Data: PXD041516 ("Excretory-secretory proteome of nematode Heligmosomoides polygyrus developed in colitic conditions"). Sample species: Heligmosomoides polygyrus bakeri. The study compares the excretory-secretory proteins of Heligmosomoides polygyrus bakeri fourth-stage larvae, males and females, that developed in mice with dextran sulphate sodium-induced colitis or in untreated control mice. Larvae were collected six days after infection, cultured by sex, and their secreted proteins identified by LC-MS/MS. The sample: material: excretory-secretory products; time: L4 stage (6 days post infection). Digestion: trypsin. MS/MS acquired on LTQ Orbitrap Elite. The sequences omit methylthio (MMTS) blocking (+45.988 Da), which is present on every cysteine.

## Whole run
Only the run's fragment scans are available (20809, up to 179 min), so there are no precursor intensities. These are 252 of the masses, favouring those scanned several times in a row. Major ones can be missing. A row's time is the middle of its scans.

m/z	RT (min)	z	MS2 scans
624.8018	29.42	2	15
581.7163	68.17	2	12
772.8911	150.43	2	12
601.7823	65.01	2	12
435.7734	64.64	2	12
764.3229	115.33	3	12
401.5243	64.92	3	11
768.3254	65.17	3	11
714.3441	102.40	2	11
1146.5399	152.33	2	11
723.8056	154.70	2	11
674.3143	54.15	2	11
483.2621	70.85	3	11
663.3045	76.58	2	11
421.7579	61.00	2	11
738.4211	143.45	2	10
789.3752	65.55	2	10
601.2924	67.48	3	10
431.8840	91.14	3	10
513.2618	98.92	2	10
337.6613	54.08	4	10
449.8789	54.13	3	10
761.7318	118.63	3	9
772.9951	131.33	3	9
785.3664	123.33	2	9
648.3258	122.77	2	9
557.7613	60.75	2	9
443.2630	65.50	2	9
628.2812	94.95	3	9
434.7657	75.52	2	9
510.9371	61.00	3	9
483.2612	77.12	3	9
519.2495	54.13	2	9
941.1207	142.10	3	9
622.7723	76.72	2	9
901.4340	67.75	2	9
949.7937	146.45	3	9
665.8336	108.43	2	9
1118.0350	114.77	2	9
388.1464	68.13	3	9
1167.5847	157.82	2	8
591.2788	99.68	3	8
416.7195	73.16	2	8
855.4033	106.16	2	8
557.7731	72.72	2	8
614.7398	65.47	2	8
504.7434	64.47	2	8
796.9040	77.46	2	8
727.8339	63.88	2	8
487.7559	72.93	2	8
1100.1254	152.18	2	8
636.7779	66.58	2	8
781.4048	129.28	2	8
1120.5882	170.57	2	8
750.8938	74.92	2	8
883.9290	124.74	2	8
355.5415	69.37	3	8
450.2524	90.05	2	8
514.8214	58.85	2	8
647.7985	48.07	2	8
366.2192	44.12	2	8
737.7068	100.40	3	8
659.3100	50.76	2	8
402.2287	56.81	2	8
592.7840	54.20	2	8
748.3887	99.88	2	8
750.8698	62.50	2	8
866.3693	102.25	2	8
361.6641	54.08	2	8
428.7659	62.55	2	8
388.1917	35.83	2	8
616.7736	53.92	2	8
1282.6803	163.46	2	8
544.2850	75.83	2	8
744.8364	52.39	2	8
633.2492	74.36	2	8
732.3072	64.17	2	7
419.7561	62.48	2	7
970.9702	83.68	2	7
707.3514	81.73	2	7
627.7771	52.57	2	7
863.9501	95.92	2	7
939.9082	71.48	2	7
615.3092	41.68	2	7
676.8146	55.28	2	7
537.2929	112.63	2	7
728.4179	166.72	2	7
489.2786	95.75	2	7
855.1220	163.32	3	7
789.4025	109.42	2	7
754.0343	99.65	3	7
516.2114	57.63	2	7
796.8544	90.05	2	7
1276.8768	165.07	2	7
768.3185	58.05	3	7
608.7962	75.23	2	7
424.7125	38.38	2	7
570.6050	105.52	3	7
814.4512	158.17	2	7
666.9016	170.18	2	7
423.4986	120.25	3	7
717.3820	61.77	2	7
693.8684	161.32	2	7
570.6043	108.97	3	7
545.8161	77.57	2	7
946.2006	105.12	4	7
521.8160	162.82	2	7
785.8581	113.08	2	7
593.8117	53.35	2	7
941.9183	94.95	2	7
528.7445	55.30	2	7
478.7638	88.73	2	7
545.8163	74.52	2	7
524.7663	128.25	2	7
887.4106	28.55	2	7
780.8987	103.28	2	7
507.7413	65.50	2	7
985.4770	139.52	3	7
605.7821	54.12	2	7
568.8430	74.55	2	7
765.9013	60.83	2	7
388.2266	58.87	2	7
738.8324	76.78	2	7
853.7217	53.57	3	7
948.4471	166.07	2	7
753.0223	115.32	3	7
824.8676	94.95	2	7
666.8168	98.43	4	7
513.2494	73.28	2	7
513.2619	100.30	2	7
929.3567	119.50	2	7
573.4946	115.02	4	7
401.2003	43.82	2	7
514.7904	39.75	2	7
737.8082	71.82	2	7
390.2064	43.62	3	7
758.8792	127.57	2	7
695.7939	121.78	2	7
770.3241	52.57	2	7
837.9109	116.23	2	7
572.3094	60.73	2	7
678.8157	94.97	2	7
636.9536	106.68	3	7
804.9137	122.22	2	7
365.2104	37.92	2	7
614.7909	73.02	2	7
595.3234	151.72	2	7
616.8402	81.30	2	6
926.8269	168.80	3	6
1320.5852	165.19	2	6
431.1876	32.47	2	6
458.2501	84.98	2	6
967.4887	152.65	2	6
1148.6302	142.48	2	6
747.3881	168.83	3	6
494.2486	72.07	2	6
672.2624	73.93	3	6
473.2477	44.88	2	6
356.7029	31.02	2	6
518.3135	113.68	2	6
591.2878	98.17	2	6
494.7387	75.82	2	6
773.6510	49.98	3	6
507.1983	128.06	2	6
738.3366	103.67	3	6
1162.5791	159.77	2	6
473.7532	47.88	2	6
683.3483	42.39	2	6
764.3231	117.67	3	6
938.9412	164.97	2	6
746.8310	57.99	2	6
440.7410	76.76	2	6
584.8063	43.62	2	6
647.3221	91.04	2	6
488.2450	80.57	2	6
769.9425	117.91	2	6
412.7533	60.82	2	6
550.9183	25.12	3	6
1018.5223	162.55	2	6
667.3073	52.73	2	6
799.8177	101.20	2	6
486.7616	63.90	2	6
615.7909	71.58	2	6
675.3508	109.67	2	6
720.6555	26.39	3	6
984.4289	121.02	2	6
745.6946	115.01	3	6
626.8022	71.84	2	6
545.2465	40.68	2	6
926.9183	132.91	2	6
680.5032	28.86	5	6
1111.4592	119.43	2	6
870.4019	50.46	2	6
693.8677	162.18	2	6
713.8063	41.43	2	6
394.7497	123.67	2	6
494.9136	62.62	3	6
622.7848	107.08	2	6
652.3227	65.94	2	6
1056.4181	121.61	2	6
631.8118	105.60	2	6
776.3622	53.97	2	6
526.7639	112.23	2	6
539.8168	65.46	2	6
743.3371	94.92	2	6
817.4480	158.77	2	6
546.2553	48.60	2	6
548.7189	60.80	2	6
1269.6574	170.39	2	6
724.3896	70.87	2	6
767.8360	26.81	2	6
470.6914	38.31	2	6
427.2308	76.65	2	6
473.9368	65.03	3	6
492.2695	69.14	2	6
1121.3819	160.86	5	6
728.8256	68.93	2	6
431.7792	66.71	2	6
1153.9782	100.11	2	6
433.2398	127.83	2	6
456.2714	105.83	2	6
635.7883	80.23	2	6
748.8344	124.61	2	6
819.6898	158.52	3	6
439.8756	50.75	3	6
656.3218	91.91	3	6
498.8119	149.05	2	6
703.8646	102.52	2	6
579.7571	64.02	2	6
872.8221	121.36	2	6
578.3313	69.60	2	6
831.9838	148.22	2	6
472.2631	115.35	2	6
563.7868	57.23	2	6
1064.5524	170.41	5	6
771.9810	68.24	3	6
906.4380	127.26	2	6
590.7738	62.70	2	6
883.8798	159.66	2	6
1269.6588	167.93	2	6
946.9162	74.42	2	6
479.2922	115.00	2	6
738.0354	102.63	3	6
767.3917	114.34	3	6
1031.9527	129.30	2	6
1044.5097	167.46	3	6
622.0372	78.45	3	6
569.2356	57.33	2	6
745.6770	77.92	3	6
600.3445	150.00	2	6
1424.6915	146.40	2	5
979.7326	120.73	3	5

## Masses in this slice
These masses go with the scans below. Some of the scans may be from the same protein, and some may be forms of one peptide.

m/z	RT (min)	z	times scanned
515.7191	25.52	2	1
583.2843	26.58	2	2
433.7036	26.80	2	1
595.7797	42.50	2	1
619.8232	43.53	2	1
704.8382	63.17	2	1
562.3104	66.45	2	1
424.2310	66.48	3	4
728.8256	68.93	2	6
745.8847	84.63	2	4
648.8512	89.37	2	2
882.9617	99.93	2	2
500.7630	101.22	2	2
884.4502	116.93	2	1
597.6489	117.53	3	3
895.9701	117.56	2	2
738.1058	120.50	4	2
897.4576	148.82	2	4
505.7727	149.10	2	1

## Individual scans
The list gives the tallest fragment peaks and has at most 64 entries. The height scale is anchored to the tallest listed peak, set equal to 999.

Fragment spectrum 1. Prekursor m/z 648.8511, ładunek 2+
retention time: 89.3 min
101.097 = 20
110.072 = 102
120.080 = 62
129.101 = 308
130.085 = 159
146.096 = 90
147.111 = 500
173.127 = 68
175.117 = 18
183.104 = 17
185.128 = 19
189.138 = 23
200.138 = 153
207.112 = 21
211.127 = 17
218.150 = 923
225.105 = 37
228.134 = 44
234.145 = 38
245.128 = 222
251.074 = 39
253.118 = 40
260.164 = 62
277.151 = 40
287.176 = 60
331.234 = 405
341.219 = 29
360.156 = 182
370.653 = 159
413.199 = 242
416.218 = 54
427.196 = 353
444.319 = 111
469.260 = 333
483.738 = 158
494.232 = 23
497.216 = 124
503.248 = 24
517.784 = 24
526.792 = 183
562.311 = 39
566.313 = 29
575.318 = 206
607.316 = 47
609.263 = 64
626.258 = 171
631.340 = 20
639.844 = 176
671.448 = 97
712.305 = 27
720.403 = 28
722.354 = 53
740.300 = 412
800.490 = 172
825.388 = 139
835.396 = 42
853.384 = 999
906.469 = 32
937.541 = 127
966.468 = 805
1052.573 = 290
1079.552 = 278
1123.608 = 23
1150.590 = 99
Explained peaks: 110.07: imm H | 120.08: imm F | 129.10: y1-H2O+ | 130.09: y1-NH3+ | 146.10: a1+ | 147.11: y1+ | 185.13: int. IA | 200.14: y2-H2O+ | 218.15: y2+ | 228.13: int. NI | 245.13: b2+ | 331.23: y3+ | 341.22: int. NII | 360.16: b3+ | 370.65: b6++ | 427.20: b7++ | 444.32: y4+ | 483.74: b8++ | 497.22: b4+ | 517.78: y9-H2O++ | 526.79: y9++ | 562.31: y10++ | 626.26: b5+ | 639.84: parent-H2O++ | 671.45: y6+ | 712.31: a6+ | 740.30: b6+ | 800.49: y7+ | 825.39: a7+ | 853.38: b7+ | 937.54: y8+ | 966.47: b8+ | 1052.57: y9+ | 1079.55: b9+ | 1123.61: y10+ | 1150.59: b10+
Proposed peptide: (+26.02)-FADHENIIIAK - highly likely, 90%
Source protein: protein disulfide-isomerase (HPBE_LOCUS6202, A0A183FHF8)

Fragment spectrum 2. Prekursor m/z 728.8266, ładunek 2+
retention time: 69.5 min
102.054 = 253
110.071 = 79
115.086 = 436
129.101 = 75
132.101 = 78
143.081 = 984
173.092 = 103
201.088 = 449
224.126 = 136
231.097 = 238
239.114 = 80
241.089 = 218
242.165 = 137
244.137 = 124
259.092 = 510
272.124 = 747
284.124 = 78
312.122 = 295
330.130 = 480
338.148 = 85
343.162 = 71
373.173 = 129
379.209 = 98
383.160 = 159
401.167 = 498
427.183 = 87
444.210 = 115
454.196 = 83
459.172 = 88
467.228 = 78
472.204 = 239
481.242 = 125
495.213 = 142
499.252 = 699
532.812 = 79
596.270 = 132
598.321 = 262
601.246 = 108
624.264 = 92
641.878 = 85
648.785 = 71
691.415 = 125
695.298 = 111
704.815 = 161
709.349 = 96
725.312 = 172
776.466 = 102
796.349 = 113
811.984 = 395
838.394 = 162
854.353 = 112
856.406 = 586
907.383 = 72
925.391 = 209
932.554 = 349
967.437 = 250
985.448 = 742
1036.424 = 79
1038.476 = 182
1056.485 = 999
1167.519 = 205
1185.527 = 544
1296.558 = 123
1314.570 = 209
Explained peaks: 102.05: imm E | 110.07: imm H | 115.09: a2+ | 132.10: y1+ | 143.08: b2+ | 173.09: int. AE-CO | 201.09: int. AE | 231.10: int. TE | 239.11: int. HT | 259.09: int. EE | 272.12: b3+ | 312.12: int. AEE-H2O | 330.13: int. AEE | 373.17: a4+ | 383.16: b4-H2O+ | 401.17: b4+ | 444.21: a5+ | 454.20: b5-H2O+ | 459.17: int. EEAE | 467.23: int. EVHT | 472.20: b5+ | 481.24: y4-H2O+ | 499.25: y4+ | 598.32: y5+ | 601.25: b6+ | 648.79: y11-H2O++ | 709.35: y6-H2O+ | 838.39: y7-H2O+ | 856.41: y7+ | 967.44: y8-H2O+ | 985.45: y8+ | 1038.48: y9-H2O+ | 1056.49: y9+ | 1167.52: y10-H2O+ | 1185.53: y10+ | 1296.56: y11-H2O+ | 1314.57: y11+
Proposed peptide: AAEEAEEEVHTEL - almost certain, 99%
Source protein: protein disulfide-isomerase (HPBE_LOCUS6202, A0A183FHF8)

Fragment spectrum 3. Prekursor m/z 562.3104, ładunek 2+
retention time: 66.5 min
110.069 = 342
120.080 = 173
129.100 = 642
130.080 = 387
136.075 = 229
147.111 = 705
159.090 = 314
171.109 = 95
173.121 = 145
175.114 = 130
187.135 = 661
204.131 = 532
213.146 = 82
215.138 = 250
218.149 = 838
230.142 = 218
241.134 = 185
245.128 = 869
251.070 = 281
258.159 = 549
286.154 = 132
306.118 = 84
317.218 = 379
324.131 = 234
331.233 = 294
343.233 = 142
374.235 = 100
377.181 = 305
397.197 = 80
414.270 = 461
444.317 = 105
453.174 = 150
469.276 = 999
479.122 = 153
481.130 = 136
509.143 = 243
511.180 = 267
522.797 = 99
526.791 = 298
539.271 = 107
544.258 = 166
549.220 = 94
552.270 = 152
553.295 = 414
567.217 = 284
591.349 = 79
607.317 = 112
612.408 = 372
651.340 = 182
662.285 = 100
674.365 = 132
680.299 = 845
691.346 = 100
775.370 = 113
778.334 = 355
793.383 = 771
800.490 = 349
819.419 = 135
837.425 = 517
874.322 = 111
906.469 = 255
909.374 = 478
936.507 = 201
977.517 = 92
Against scan 1, the neutral mass is about 173.08 Da lighter. Recurring here: that scan's y1+, y2+, y3+, y4+, y7+ and y9++. Moved by the same mass: scan 1's b4+ to 324.13 (b3+ here), b5+ to 453.17 (b4+ here), b6+ to 567.22 (b5+ here), b7+ to 680.30 (b6+ here), b8+ to 793.38 (b7+ here).
Explained peaks: 110.07: imm H | 147.11: y1+ | 218.15: y2+ | 306.12: b3-H2O+ | 324.13: b3+ | 331.23: y3+ | 397.20: b7++ | 444.32: y4+ | 453.17: b4+ | 469.28: y8++ | 526.79: y9++ | 553.30: parent-H2O++ | 567.22: b5+ | 662.29: b6-H2O+ | 680.30: b6+ | 775.37: b7-H2O+ | 793.38: b7+ | 800.49: y7+ | 906.47: b8+ | 977.52: b9+
Proposed peptide: ADHENIIIAK - almost certain, 99%
Source protein: protein disulfide-isomerase (HPBE_LOCUS6202, A0A183FHF8)

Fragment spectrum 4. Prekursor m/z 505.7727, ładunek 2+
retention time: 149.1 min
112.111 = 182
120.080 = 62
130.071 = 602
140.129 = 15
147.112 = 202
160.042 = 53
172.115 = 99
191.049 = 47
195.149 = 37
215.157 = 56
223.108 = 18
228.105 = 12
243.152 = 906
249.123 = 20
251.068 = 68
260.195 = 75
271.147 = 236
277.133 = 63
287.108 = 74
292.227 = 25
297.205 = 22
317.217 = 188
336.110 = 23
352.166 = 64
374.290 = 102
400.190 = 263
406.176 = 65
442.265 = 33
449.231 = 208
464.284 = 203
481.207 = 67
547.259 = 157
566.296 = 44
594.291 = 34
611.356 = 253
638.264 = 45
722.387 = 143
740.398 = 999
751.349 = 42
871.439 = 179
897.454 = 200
Explained peaks: 112.11: a1+ | 120.08: imm F | 147.11: y1+ | 243.15: a2+ | 260.20: y2+ | 271.15: b2+ | 317.22: y3+ | 352.17: int. FFG | 400.19: b3+ | 464.28: y4+ | 481.21: int. EFFG | 547.26: b4+ | 611.36: y5+ | 722.39: y6-H2O+ | 740.40: y6+ | 751.35: b6+ | 871.44: y7+
Proposed peptide: (+26.02)-IMEFFGLK - more likely than not, 80%
Source protein: protein disulfide-isomerase (HPBE_LOCUS6202, A0A183FHF8), if the peptide is right

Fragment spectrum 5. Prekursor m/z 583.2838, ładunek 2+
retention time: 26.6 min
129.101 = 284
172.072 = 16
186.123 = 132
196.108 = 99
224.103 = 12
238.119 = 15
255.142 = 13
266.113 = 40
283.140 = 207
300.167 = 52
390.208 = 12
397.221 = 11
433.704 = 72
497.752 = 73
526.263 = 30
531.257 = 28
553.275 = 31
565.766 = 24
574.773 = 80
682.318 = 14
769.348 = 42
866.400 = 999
Explained peaks: 172.07: b2+ | 186.12: int. GK | 283.14: b3-NH3+ | 300.17: b3+ | 390.21: y4+ | 397.22: b4+ | 433.70: y8++ | 497.75: y9++ | 526.26: y10++ | 553.28: y5+ | 574.77: parent-NH3++ | 682.32: y6+ | 769.35: y7+ | 866.40: y8+
Proposed peptide: NGKPSEYTGGR - almost certain, 99%
Source protein: protein disulfide-isomerase (HPBE_LOCUS6202, A0A183FHF8)

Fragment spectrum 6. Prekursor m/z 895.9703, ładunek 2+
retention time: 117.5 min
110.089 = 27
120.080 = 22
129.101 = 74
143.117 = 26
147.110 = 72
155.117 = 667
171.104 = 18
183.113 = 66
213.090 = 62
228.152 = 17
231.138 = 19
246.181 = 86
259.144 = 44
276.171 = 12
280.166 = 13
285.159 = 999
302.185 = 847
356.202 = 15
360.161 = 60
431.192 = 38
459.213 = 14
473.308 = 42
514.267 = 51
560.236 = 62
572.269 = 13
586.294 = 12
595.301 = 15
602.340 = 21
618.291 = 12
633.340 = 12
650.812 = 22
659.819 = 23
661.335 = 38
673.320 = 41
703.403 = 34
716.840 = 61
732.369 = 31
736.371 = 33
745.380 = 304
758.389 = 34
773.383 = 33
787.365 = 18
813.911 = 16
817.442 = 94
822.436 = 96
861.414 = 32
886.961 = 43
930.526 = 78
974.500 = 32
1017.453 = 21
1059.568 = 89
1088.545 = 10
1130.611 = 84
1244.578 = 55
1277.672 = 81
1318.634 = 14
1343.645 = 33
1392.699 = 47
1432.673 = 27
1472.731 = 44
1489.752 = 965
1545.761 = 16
Explained peaks: 120.08: imm F | 129.10: y1-H2O+ | 246.18: y2+ | 285.16: b2-NH3+ | 302.19: b2+ | 431.19: int. PDFA | 473.31: y4+ | 514.27: b4+ | 560.24: int. PDFAE | 586.29: b10-H2O++ | 595.30: b10++ | 633.34: a5+ | 650.81: b11-H2O++ | 659.82: b11++ | 661.34: b5+ | 673.32: int. PDFAEI | 703.40: y6+ | 716.84: b12++ | 732.37: b6+ | 736.37: y13-H2O++ | 745.38: y13++ | 773.38: b13++ | 813.91: b14-H2O++ | 817.44: y7+ | 861.41: b7+ | 886.96: parent-H2O++ | 930.53: y8+ | 974.50: b8+ | 1059.57: y9+ | 1088.55: b9+ | 1130.61: y10+ | 1277.67: y11+ | 1318.63: b11+ | 1392.70: y12+ | 1432.67: b12+ | 1472.73: y13-NH3+ | 1489.75: y13+ | 1545.76: b13+
Proposed peptide: (+26.02)-FKPDFAEINTENIVK - about even, 60%
Source protein: protein disulfide-isomerase (HPBE_LOCUS6202, A0A183FHF8), if the peptide is right

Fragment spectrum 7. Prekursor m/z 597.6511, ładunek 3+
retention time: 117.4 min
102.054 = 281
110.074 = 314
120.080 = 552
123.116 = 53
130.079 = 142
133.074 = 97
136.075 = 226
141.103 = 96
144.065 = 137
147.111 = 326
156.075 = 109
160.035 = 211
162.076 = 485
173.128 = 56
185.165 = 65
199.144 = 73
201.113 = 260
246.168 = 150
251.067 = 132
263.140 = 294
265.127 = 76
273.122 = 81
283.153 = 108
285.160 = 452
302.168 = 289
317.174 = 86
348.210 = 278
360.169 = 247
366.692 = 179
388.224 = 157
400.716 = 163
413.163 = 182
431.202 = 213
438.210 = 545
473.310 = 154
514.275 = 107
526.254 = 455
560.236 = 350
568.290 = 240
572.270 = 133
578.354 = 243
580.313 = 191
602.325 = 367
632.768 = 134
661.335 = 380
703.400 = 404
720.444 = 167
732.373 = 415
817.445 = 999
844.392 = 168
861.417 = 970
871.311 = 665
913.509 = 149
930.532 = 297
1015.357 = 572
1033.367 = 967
Explained peaks: 102.05: imm E | 120.08: imm F | 147.11: y1+ | 285.16: b2-NH3+ | 366.69: b6++ | 400.72: y7-NH3++ | 473.31: y4+ | 560.24: int. PDFAE | 661.34: b5+ | 703.40: y6+ | 732.37: b6+ | 817.45: y7+ | 844.39: b7-NH3+ | 861.42: b7+ | 913.51: y8-NH3+ | 930.53: y8+
Proposed peptide: (+26.02)-FKPDFAEINTENIVK - more likely than not, 80%
Source protein: protein disulfide-isomerase (HPBE_LOCUS6202, A0A183FHF8), if the peptide is right

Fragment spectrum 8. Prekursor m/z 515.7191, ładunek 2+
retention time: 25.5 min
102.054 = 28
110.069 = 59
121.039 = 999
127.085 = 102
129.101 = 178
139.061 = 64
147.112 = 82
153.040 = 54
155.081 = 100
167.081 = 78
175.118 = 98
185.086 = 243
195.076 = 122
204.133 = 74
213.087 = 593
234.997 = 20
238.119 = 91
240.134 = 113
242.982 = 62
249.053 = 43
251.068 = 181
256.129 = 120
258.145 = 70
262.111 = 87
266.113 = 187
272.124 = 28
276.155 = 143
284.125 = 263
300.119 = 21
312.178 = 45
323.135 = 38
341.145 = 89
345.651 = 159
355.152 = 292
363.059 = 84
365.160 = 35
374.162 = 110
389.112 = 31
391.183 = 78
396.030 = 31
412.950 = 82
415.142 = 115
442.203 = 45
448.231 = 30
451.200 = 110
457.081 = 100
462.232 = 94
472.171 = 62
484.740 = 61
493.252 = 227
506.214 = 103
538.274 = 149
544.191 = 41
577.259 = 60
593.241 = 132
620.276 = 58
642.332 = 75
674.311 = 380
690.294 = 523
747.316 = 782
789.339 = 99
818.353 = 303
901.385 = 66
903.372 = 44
Explained peaks: none
Proposed peptide: no confident match

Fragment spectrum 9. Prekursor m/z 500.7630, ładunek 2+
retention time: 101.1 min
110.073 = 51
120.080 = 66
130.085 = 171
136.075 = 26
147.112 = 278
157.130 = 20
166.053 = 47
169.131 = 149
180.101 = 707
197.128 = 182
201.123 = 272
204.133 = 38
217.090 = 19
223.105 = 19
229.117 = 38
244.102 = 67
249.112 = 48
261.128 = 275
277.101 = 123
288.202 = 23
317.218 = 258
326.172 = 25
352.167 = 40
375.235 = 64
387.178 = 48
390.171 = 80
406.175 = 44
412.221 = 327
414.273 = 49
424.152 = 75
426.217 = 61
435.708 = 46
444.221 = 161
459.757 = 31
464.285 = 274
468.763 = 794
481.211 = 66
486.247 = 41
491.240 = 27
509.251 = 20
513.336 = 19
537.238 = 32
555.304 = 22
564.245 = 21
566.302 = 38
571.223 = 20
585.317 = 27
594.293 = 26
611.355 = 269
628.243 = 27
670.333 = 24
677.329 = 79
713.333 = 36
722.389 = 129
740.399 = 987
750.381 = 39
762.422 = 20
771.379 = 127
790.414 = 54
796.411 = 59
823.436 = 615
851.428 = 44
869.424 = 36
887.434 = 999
Explained peaks: 120.08: imm F | 130.09: y1-NH3+ | 147.11: y1+ | 197.13: b2-CH4SO+ | 261.13: b2+ | 317.22: y3+ | 326.17: b3-CH4SO+ | 352.17: int. FFG | 390.17: b3+ | 412.22: y7-CH4SO++ | 424.15: int. M(+15.99)EF | 435.71: y7-NH3++ | 444.22: y7++ | 464.29: y4+ | 468.76: parent-CH4SO++ | 481.21: int. EFFG | 537.24: b4+ | 571.22: int. M(+15.99)EFF | 611.36: y5+ | 677.33: b6-CH4SO+ | 722.39: y6-H2O+ | 740.40: y6+ | 790.41: b7-CH4SO+ | 823.44: y7-CH4SO+ | 869.42: y7-H2O+ | 887.43: y7+
Proposed peptide: IM(+15.99)EFFGLK - almost certain, 99%
Source protein: protein disulfide-isomerase (HPBE_LOCUS6202, A0A183FHF8)

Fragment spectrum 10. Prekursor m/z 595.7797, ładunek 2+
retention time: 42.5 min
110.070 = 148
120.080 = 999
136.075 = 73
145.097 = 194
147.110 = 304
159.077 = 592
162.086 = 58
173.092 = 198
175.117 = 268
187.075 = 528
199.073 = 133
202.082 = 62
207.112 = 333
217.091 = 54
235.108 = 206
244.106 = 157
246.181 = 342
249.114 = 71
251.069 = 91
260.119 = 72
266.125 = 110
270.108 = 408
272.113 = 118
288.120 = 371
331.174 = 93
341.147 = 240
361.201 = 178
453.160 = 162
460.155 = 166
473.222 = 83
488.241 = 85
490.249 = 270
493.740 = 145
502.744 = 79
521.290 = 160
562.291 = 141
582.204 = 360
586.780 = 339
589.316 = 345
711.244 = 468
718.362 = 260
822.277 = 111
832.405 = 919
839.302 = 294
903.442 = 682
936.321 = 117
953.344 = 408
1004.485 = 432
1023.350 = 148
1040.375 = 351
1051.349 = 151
Explained peaks: 145.10: int. AT-CO | 147.11: y1+ | 159.08: a2+ | 173.09: int. AT | 187.08: b2+ | 246.18: y2+ | 260.12: a3+ | 270.11: b3-H2O+ | 288.12: b3+ | 341.15: b4-H2O+ | 361.20: y3+ | 473.22: y4-NH3+ | 490.25: y4+ | 493.74: y9-H2O++ | 502.74: y9++ | 586.78: parent-H2O++ | 589.32: y5+ | 718.36: y6+ | 832.41: y7+ | 903.44: y8+ | 1004.49: y9+
Proposed peptide: DATANEVEDVK - almost certain, 99%
Source protein: protein disulfide-isomerase (HPBE_LOCUS6202, A0A183FHF8)

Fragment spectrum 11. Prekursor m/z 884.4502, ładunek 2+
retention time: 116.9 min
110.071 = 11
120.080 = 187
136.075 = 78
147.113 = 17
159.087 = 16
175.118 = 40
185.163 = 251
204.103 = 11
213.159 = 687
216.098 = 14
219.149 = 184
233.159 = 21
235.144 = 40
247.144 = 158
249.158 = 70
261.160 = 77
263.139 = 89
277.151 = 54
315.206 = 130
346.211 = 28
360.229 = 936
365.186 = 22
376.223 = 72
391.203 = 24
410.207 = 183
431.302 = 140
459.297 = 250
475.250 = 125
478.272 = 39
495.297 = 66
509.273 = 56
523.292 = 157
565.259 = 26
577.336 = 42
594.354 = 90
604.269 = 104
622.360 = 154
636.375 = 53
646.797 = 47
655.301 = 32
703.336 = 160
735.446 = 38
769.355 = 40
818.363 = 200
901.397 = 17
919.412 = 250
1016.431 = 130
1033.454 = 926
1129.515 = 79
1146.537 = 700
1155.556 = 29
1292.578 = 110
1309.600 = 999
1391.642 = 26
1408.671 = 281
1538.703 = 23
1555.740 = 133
Explained peaks: 120.08: imm F | 136.08: imm Y | 175.12: y1+ | 185.16: a2+ | 213.16: b2+ | 216.10: int. NT | 219.15: int. FV-CO | 235.14: int. VY-CO | 247.14: int. FV | 261.16: int. LF | 263.14: int. VY | 360.23: b3+ | 376.22: int. VYI | 410.21: int. FVY | 431.30: a4+ | 459.30: b4+ | 523.29: int. LFVY | 565.26: y10-NH3++ | 604.27: y5+ | 622.36: b5+ | 646.80: y11-NH3++ | 655.30: y11++ | 703.34: y6+ | 735.45: b6+ | 818.36: y7+ | 901.40: y8-H2O+ | 919.41: y8+ | 1016.43: y9-NH3+ | 1033.45: y9+ | 1129.52: y10-NH3+ | 1146.54: y10+ | 1292.58: y11-NH3+ | 1309.60: y11+ | 1391.64: y12-NH3+ | 1408.67: y12+ | 1538.70: y13-NH3+ | 1555.74: y13+
Proposed peptide: VLFVYINTDVEDNAR - almost certain, 99%
Source protein: protein disulfide-isomerase (HPBE_LOCUS6202, A0A183FHF8)

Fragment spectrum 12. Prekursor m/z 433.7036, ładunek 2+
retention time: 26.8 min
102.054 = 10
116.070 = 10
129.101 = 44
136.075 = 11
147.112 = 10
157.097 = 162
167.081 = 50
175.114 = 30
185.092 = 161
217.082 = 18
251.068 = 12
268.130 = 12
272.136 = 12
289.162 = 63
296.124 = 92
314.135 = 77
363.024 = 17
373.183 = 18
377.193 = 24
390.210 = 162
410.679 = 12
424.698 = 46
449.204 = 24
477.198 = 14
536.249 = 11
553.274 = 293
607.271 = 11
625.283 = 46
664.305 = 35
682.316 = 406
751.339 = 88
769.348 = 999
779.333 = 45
Relative to scan 5, the neutral mass is about 299.16 Da lighter. The peaks in common include scan 5's y4+, y5+, y6+ and y7+.
Explained peaks: 102.05: imm E | 136.08: imm Y | 157.10: a2+ | 167.08: b2-H2O+ | 185.09: b2+ | 217.08: int. SE | 272.14: y3-NH3+ | 289.16: y3+ | 296.12: b3-H2O+ | 314.14: b3+ | 373.18: y4-NH3+ | 390.21: y4+ | 424.70: parent-H2O++ | 449.20: a4+ | 477.20: b4+ | 536.25: y5-NH3+ | 553.27: y5+ | 664.31: y6-H2O+ | 682.32: y6+ | 751.34: y7-H2O+ | 769.35: y7+
Proposed peptide: PSEYTGGR - almost certain, 99%
Source protein: protein disulfide-isomerase (HPBE_LOCUS6202, A0A183FHF8)

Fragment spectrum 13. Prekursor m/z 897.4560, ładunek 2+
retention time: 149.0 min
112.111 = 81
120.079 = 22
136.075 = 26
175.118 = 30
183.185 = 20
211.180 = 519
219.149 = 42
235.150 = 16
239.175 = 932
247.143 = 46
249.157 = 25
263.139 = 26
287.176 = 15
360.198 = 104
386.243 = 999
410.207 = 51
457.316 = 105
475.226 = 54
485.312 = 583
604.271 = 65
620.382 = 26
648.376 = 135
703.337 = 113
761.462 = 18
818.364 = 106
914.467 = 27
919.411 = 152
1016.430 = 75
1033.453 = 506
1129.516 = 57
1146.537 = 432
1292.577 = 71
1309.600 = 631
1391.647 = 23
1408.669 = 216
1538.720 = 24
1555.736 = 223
Against scan 11, the neutral mass is about 26.01 Da heavier. The peaks in common include scan 11's y6+, y7+, y8+, y9+, y10+, y11+, y12+ and y13+. Shifted by that mass: that scan's b2+ to 239.18, b3+ to 386.24, b4+ to 485.31, b5+ to 648.38, b6+ to 761.46.
Explained peaks: 120.08: imm F | 136.08: imm Y | 175.12: y1+ | 211.18: a2+ | 219.15: int. FV-CO | 239.18: b2+ | 247.14: int. FV | 263.14: int. VY | 360.20: y3+ | 386.24: b3+ | 410.21: int. FVY | 457.32: a4+ | 475.23: y4+ | 485.31: b4+ | 604.27: y5+ | 620.38: a5+ | 648.38: b5+ | 703.34: y6+ | 761.46: b6+ | 818.36: y7+ | 919.41: y8+ | 1016.43: y9-NH3+ | 1033.45: y9+ | 1129.52: y10-NH3+ | 1146.54: y10+ | 1292.58: y11-NH3+ | 1309.60: y11+ | 1391.65: y12-NH3+ | 1408.67: y12+ | 1538.72: y13-NH3+ | 1555.74: y13+
Proposed peptide: (+26.02)-VLFVYINTDVEDNAR - highly likely, 85%
Source protein: protein disulfide-isomerase (HPBE_LOCUS6202, A0A183FHF8)

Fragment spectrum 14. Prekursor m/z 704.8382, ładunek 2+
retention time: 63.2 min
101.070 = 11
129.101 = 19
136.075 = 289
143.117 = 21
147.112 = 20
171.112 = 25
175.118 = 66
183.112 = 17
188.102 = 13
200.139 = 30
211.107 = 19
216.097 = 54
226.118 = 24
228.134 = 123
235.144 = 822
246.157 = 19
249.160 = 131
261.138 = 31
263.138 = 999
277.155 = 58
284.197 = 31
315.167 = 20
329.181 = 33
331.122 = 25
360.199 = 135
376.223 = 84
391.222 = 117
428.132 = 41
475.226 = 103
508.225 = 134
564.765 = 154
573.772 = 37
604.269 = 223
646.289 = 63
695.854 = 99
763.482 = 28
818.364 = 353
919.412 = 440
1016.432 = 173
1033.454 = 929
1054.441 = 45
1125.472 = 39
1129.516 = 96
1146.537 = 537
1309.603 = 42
Relative to scan 11, this peptide measures about 359.22 Da lighter. The peaks in common include that scan's y1+, y5+, y7+, y8+, y9+, y10+ and y11+. Shifted by that mass: that scan's b5+ to 263.14 (b2+ here), b6+ to 376.22 (b3+ here).
Explained peaks: 136.08: imm Y | 175.12: y1+ | 188.10: int. NT-CO | 200.14: int. IN-CO | 216.10: int. NT | 228.13: int. IN | 235.14: a2+ | 246.16: y2+ | 249.16: int. YI-CO | 263.14: b2+ | 277.16: int. YI | 329.18: int. INT | 331.12: int. NTD | 360.20: y3+ | 376.22: b3+ | 475.23: y4+ | 508.23: y9-H2O++ | 564.77: y10-H2O++ | 573.77: y10++ | 604.27: y5+ | 818.36: y7+ | 919.41: y8+ | 1016.43: y9-NH3+ | 1033.45: y9+ | 1129.52: y10-NH3+ | 1146.54: y10+ | 1309.60: y11+
Proposed peptide: VYINTDVEDNAR - almost certain, 99%
Source protein: protein disulfide-isomerase (HPBE_LOCUS6202, A0A183FHF8)

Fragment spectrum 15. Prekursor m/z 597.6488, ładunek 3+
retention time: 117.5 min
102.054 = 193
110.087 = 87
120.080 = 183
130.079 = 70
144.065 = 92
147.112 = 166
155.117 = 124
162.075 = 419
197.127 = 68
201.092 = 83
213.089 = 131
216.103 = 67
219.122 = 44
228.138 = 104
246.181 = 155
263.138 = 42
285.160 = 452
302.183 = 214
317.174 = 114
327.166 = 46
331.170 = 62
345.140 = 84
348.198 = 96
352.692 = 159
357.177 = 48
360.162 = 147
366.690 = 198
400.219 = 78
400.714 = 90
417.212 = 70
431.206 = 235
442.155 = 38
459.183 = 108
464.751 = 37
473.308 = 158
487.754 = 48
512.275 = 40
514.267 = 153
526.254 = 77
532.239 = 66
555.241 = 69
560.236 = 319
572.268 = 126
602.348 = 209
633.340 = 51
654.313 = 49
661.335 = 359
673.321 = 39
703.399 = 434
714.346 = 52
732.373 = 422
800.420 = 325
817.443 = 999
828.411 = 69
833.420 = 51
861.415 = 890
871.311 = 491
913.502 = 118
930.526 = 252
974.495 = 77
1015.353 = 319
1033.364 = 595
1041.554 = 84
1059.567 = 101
Explained peaks: 102.05: imm E | 120.08: imm F | 147.11: y1+ | 213.09: int. PD | 246.18: y2+ | 285.16: b2-NH3+ | 302.18: b2+ | 331.17: b5++ | 345.14: int. NTE | 357.18: int. EIN | 366.69: b6++ | 400.22: y7-H2O++ | 400.71: y7-NH3++ | 431.21: b7++ | 459.18: int. NTEN | 473.31: y4+ | 487.75: b8++ | 514.27: b4+ | 560.24: int. PDFAE | 602.35: y5+ | 633.34: a5+ | 661.34: b5+ | 673.32: int. PDFAEI | 703.40: y6+ | 732.37: b6+ | 800.42: y7-NH3+ | 817.44: y7+ | 833.42: a7+ | 861.42: b7+ | 913.50: y8-NH3+ | 930.53: y8+ | 974.50: b8+ | 1041.55: y9-H2O+ | 1059.57: y9+
Proposed peptide: (+26.02)-FKPDFAEINTENIVK - highly likely, 85%
Source protein: protein disulfide-isomerase (HPBE_LOCUS6202, A0A183FHF8)

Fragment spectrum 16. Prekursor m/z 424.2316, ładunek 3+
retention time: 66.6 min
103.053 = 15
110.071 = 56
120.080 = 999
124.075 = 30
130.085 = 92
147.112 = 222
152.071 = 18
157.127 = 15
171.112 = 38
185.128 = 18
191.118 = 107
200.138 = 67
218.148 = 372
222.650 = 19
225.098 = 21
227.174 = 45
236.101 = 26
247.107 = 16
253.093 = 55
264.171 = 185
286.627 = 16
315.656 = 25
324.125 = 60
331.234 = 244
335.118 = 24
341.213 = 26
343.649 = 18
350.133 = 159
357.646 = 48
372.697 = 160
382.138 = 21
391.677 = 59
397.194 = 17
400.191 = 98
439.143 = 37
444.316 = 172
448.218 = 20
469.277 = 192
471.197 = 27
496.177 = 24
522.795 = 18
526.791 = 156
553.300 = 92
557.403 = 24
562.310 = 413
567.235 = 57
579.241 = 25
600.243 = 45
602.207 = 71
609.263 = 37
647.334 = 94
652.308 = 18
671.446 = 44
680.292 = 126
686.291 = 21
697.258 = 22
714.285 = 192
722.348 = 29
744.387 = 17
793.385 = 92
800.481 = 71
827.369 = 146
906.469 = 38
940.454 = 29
Compared with scan 1, this peptide measures about 26.01 Da lighter. Shared peaks include that scan's y1+, y2+, y3+, y4+, y6+, y7+, y9++ and y10++. Moved by the same mass, divided by the ion's charge: scan 1's b4+ to 471.20, b5+ to 600.24, b6+ to 714.29, b6++ to 357.65, b7+ to 827.37.
Explained peaks: 110.07: imm H | 120.08: imm F | 130.09: y1-NH3+ | 147.11: y1+ | 185.13: int. IA | 191.12: a2+ | 200.14: y2-H2O+ | 218.15: y2+ | 225.10: int. DH-CO | 227.17: int. II | 236.10: b4++ | 253.09: int. DH | 331.23: y3+ | 357.65: b6++ | 382.14: int. DHE | 444.32: y4+ | 469.28: y8++ | 471.20: b4+ | 496.18: int. DHEN | 526.79: y9++ | 553.30: y10-H2O++ | 557.40: y5+ | 562.31: y10++ | 600.24: b5+ | 671.45: y6+ | 686.29: a6+ | 697.26: b6-NH3+ | 714.29: b6+ | 800.48: y7+ | 827.37: b7+ | 940.45: b8+
Proposed peptide: FADHENIIIAK - almost certain, 99%
Source protein: protein disulfide-isomerase (HPBE_LOCUS6202, A0A183FHF8)

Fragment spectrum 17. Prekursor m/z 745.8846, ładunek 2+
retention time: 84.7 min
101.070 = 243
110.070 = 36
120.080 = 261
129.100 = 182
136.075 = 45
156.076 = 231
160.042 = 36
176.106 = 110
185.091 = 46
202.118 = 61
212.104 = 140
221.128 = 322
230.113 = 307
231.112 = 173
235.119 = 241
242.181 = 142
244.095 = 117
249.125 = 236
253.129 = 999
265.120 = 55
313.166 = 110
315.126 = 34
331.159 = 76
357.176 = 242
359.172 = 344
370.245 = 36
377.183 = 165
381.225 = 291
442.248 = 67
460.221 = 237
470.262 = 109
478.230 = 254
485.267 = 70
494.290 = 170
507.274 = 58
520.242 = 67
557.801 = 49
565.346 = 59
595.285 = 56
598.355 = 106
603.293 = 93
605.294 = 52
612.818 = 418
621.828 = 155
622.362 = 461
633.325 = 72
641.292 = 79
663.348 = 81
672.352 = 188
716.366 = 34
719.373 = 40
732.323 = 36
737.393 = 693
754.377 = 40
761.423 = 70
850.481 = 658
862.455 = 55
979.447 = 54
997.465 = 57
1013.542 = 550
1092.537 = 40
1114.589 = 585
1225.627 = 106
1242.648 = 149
Explained peaks: 101.07: imm Q | 110.07: imm H | 120.08: imm F | 136.08: imm Y | 156.08: y1+ | 202.12: int. TQ-CO | 212.10: int. TQ-H2O | 221.13: a2+ | 230.11: int. TQ | 231.11: b2-H2O+ | 235.12: y2-H2O+ | 244.10: int. DGA | 249.13: b2+ | 253.13: y2+ | 265.12: int. TY | 331.16: int. TQT | 357.18: int. LDGA | 359.17: b3-H2O+ | 370.25: int. GALK | 377.18: b3+ | 381.23: y3+ | 460.22: b4-H2O+ | 478.23: b4+ | 507.27: y9++ | 557.80: y10++ | 565.35: y5+ | 612.82: y11-H2O++ | 621.83: y11++ | 622.36: y6+ | 641.29: b5+ | 663.35: y12-H2O++ | 672.35: y12++ | 737.39: y7+ | 754.38: b6+ | 850.48: y8+ | 979.45: b9-H2O+ | 997.47: b9+ | 1013.54: y9+ | 1092.54: b10-H2O+ | 1114.59: y10+ | 1225.63: y11-NH3+ | 1242.65: y11+
Proposed peptide: FTQTYLDGALKPH - almost certain, 99%
Source protein: protein disulfide-isomerase (HPBE_LOCUS6202, A0A183FHF8)

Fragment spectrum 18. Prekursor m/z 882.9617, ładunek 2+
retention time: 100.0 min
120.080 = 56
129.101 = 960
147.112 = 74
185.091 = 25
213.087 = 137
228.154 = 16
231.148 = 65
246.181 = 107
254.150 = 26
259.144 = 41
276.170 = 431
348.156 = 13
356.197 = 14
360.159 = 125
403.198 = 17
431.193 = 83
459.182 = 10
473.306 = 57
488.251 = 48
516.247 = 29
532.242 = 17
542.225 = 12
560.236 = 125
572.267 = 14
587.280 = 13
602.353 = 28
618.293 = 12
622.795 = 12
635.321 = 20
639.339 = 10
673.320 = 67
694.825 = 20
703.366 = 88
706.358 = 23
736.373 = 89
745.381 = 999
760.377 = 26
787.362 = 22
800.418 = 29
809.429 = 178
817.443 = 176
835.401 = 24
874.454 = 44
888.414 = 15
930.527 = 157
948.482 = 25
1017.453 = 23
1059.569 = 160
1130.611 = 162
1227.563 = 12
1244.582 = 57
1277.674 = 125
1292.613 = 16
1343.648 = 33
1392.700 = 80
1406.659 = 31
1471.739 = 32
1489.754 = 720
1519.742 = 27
Compared with scan 15, the neutral mass is about 26.02 Da lighter. Shared peaks include that scan's y1+, y2+, y4+, y5+, y7+, y8+ and y9+. Moved by the same mass: scan 15's b2+ to 276.17, b4+ to 488.25, b5+ to 635.32, b6+ to 706.36, b7+ to 835.40.
Explained peaks: 120.08: imm F | 129.10: y1-H2O+ | 147.11: y1+ | 185.09: int. PD-CO | 213.09: int. PD | 246.18: y2+ | 259.14: b2-NH3+ | 276.17: b2+ | 348.16: int. FAE | 356.20: b3-NH3+ | 431.19: int. PDFA | 459.18: int. NTEN | 473.31: y4+ | 488.25: b4+ | 560.24: int. PDFAE | 602.35: y5+ | 618.29: b5-NH3+ | 635.32: b5+ | 639.34: y11++ | 673.32: int. PDFAEI | 694.83: b12-H2O++ | 706.36: b6+ | 736.37: y13-H2O++ | 745.38: y13++ | 760.38: b13++ | 800.42: y7-NH3+ | 809.43: y14++ | 817.44: y7+ | 835.40: b7+ | 874.45: parent-NH3++ | 930.53: y8+ | 948.48: b8+ | 1059.57: y9+ | 1130.61: y10+ | 1277.67: y11+ | 1292.61: b11+ | 1392.70: y12+ | 1406.66: b12+ | 1471.74: y13-H2O+ | 1489.75: y13+ | 1519.74: b13+
Proposed peptide: FKPDFAEINTENIVK - almost certain, 99%
Source protein: protein disulfide-isomerase (HPBE_LOCUS6202, A0A183FHF8)

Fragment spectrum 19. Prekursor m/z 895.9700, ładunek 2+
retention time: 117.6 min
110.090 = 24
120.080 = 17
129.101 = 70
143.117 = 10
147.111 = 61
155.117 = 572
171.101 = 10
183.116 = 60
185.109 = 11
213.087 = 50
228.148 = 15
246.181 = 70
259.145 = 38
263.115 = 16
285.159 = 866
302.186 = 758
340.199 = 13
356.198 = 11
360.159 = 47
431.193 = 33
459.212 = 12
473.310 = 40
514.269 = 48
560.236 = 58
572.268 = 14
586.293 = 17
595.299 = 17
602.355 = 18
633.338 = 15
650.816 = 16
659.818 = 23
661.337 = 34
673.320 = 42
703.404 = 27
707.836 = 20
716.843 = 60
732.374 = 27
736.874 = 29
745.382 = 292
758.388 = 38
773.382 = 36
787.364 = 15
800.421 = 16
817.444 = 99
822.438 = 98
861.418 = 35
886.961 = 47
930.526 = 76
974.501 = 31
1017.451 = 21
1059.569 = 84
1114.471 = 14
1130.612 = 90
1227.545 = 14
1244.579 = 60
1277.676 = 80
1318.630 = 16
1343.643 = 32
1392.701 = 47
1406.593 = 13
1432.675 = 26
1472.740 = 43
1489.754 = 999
Same neutral mass as scan 15, in a different charge state and at about the same time. Shared peaks include that scan's y1+, y2+, y4+, y5+, y6+, y7+, y8+ and y9+.
Explained peaks: 120.08: imm F | 129.10: y1-H2O+ | 147.11: y1+ | 213.09: int. PD | 246.18: y2+ | 285.16: b2-NH3+ | 302.19: b2+ | 431.19: int. PDFA | 473.31: y4+ | 514.27: b4+ | 560.24: int. PDFAE | 586.29: b10-H2O++ | 595.30: b10++ | 602.36: y5+ | 633.34: a5+ | 650.82: b11-H2O++ | 659.82: b11++ | 661.34: b5+ | 673.32: int. PDFAEI | 703.40: y6+ | 707.84: b12-H2O++ | 716.84: b12++ | 732.37: b6+ | 736.87: y13-NH3++ | 745.38: y13++ | 773.38: b13++ | 800.42: y7-NH3+ | 817.44: y7+ | 861.42: b7+ | 886.96: parent-H2O++ | 930.53: y8+ | 974.50: b8+ | 1059.57: y9+ | 1130.61: y10+ | 1277.68: y11+ | 1318.63: b11+ | 1392.70: y12+ | 1432.68: b12+ | 1472.74: y13-NH3+ | 1489.75: y13+
Proposed peptide: (+26.02)-FKPDFAEINTENIVK - more likely than not, 75%
Source protein: protein disulfide-isomerase (HPBE_LOCUS6202, A0A183FHF8), if the peptide is right

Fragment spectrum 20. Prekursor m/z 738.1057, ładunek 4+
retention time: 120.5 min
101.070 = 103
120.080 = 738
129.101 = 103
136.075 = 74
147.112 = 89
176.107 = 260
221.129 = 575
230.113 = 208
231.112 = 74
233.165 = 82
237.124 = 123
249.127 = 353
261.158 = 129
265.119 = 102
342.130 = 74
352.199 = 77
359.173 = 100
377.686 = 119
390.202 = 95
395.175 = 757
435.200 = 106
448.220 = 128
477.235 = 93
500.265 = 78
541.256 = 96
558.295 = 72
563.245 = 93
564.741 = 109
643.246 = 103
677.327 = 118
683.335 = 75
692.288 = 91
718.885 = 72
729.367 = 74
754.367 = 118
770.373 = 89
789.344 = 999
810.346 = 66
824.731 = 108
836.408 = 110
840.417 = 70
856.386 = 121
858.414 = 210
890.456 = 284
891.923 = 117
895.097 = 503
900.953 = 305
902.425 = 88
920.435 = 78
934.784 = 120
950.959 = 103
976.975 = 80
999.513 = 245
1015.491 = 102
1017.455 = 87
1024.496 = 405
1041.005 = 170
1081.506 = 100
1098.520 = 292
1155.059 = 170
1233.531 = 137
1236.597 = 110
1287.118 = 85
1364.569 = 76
Explained peaks: 101.07: imm Q | 120.08: imm F | 129.10: y1-H2O+ | 136.08: imm Y | 147.11: y1+ | 221.13: a2+ | 230.11: int. TQ | 231.11: b2-H2O+ | 237.12: int. TY-CO | 265.12: int. TY | 342.13: int. PED | 359.17: b3-H2O+ | 395.18: y6++ | 448.22: y3+ | 563.25: y4+ | 683.34: b18+++ | 692.29: y5+ | 770.37: y20+++ | 789.34: y6+ | 824.73: y21+++ | 856.39: y14++ | 858.41: y22+++ | 902.43: y7+ | 920.44: y15++ | 934.78: y24+++ | 976.98: y16++ | 1015.49: b18-H2O++ | 1017.46: y8+ | 1024.50: b18++ | 1041.01: y18++ | 1098.52: y19++ | 1155.06: y20++ | 1233.53: y10+ | 1236.60: y21++ | 1287.12: y22++ | 1364.57: y11+
Proposed peptide: FTQTYLDGALKPHLMSEDIPEDWDK - almost certain, 99%
Source protein: protein disulfide-isomerase (HPBE_LOCUS6202, A0A183FHF8)

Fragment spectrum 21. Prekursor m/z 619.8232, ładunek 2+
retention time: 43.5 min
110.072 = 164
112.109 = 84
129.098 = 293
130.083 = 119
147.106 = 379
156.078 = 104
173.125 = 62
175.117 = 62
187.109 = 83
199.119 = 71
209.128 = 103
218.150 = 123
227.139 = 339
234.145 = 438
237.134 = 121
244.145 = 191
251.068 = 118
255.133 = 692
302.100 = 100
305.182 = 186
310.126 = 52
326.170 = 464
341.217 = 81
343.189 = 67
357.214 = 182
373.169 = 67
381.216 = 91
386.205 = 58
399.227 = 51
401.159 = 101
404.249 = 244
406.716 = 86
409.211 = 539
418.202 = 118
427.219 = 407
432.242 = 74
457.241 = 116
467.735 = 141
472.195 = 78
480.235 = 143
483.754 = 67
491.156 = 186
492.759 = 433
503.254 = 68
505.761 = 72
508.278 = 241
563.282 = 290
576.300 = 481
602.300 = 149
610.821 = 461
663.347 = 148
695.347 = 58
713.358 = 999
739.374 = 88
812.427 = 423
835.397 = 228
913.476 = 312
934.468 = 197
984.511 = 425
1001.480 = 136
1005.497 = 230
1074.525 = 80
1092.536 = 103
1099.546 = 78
Explained peaks: 110.07: imm H | 227.14: a2+ | 234.15: y2+ | 237.13: int. VH | 255.13: b2+ | 305.18: y3+ | 326.17: b3+ | 373.17: int. DVAS | 399.23: a4+ | 404.25: y4+ | 406.72: y8++ | 409.21: b4-H2O+ | 418.20: b8++ | 427.22: b4+ | 457.24: y9++ | 467.74: b9++ | 483.75: y10-H2O++ | 492.76: y10++ | 503.25: b10++ | 508.28: b5-H2O+ | 576.30: y6+ | 610.82: parent-H2O++ | 663.35: b6+ | 695.35: y7-H2O+ | 713.36: y7+ | 812.43: y8+ | 835.40: b8+ | 913.48: y9+ | 934.47: b9+ | 984.51: y10+ | 1005.50: b10+ | 1074.53: b11-H2O+ | 1092.54: b11+ | 1099.55: y11+
Proposed peptide: (+26.02)-LDATVHGDVASK - more likely than not, 80%
Source protein: protein disulfide-isomerase (HPBE_LOCUS6202, A0A183FHF8), if the peptide is right

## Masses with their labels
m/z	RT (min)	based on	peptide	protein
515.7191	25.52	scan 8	unlabelled	-
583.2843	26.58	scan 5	NGKPSEYTGGR	protein disulfide-isomerase (A0A183FHF8)
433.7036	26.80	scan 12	PSEYTGGR	protein disulfide-isomerase (A0A183FHF8)
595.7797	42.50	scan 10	DATANEVEDVK	protein disulfide-isomerase (A0A183FHF8)
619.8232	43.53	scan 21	(+26.02)-LDATVHGDVASK (uncertain)	protein disulfide-isomerase (A0A183FHF8), if the peptide is right
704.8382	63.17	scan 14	VYINTDVEDNAR	protein disulfide-isomerase (A0A183FHF8)
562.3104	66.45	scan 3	ADHENIIIAK	protein disulfide-isomerase (A0A183FHF8)
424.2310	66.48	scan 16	FADHENIIIAK	protein disulfide-isomerase (A0A183FHF8)
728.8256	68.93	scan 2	AAEEAEEEVHTEL	protein disulfide-isomerase (A0A183FHF8)
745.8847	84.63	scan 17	FTQTYLDGALKPH	protein disulfide-isomerase (A0A183FHF8)
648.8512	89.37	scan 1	(+26.02)-FADHENIIIAK	protein disulfide-isomerase (A0A183FHF8)
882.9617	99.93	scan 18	FKPDFAEINTENIVK	protein disulfide-isomerase (A0A183FHF8)
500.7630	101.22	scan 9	IM(+15.99)EFFGLK	protein disulfide-isomerase (A0A183FHF8)
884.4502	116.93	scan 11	VLFVYINTDVEDNAR	protein disulfide-isomerase (A0A183FHF8)
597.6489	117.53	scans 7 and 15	(+26.02)-FKPDFAEINTENIVK	protein disulfide-isomerase (A0A183FHF8)
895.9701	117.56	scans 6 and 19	(+26.02)-FKPDFAEINTENIVK (uncertain)	protein disulfide-isomerase (A0A183FHF8), if the peptide is right
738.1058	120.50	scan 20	FTQTYLDGALKPHLMSEDIPEDWDK	protein disulfide-isomerase (A0A183FHF8)
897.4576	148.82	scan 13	(+26.02)-VLFVYINTDVEDNAR	protein disulfide-isomerase (A0A183FHF8)
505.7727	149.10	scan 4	(+26.02)-IMEFFGLK (uncertain)	protein disulfide-isomerase (A0A183FHF8), if the peptide is right

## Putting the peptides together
- Scans 1, 2, 3, 5, 9, 10, 11, 12, 13, 14, 15, 16, 17, 18 and 20: 12 peptides of protein disulfide-isomerase (HPBE_LOCUS6202, A0A183FHF8). These scans cover residues 106-116, 322-344, 363-402, 450-460, 462-472 and 521-533 of its 533 residues. Scans 4, 6, 7, 19 and 21 may belong here too.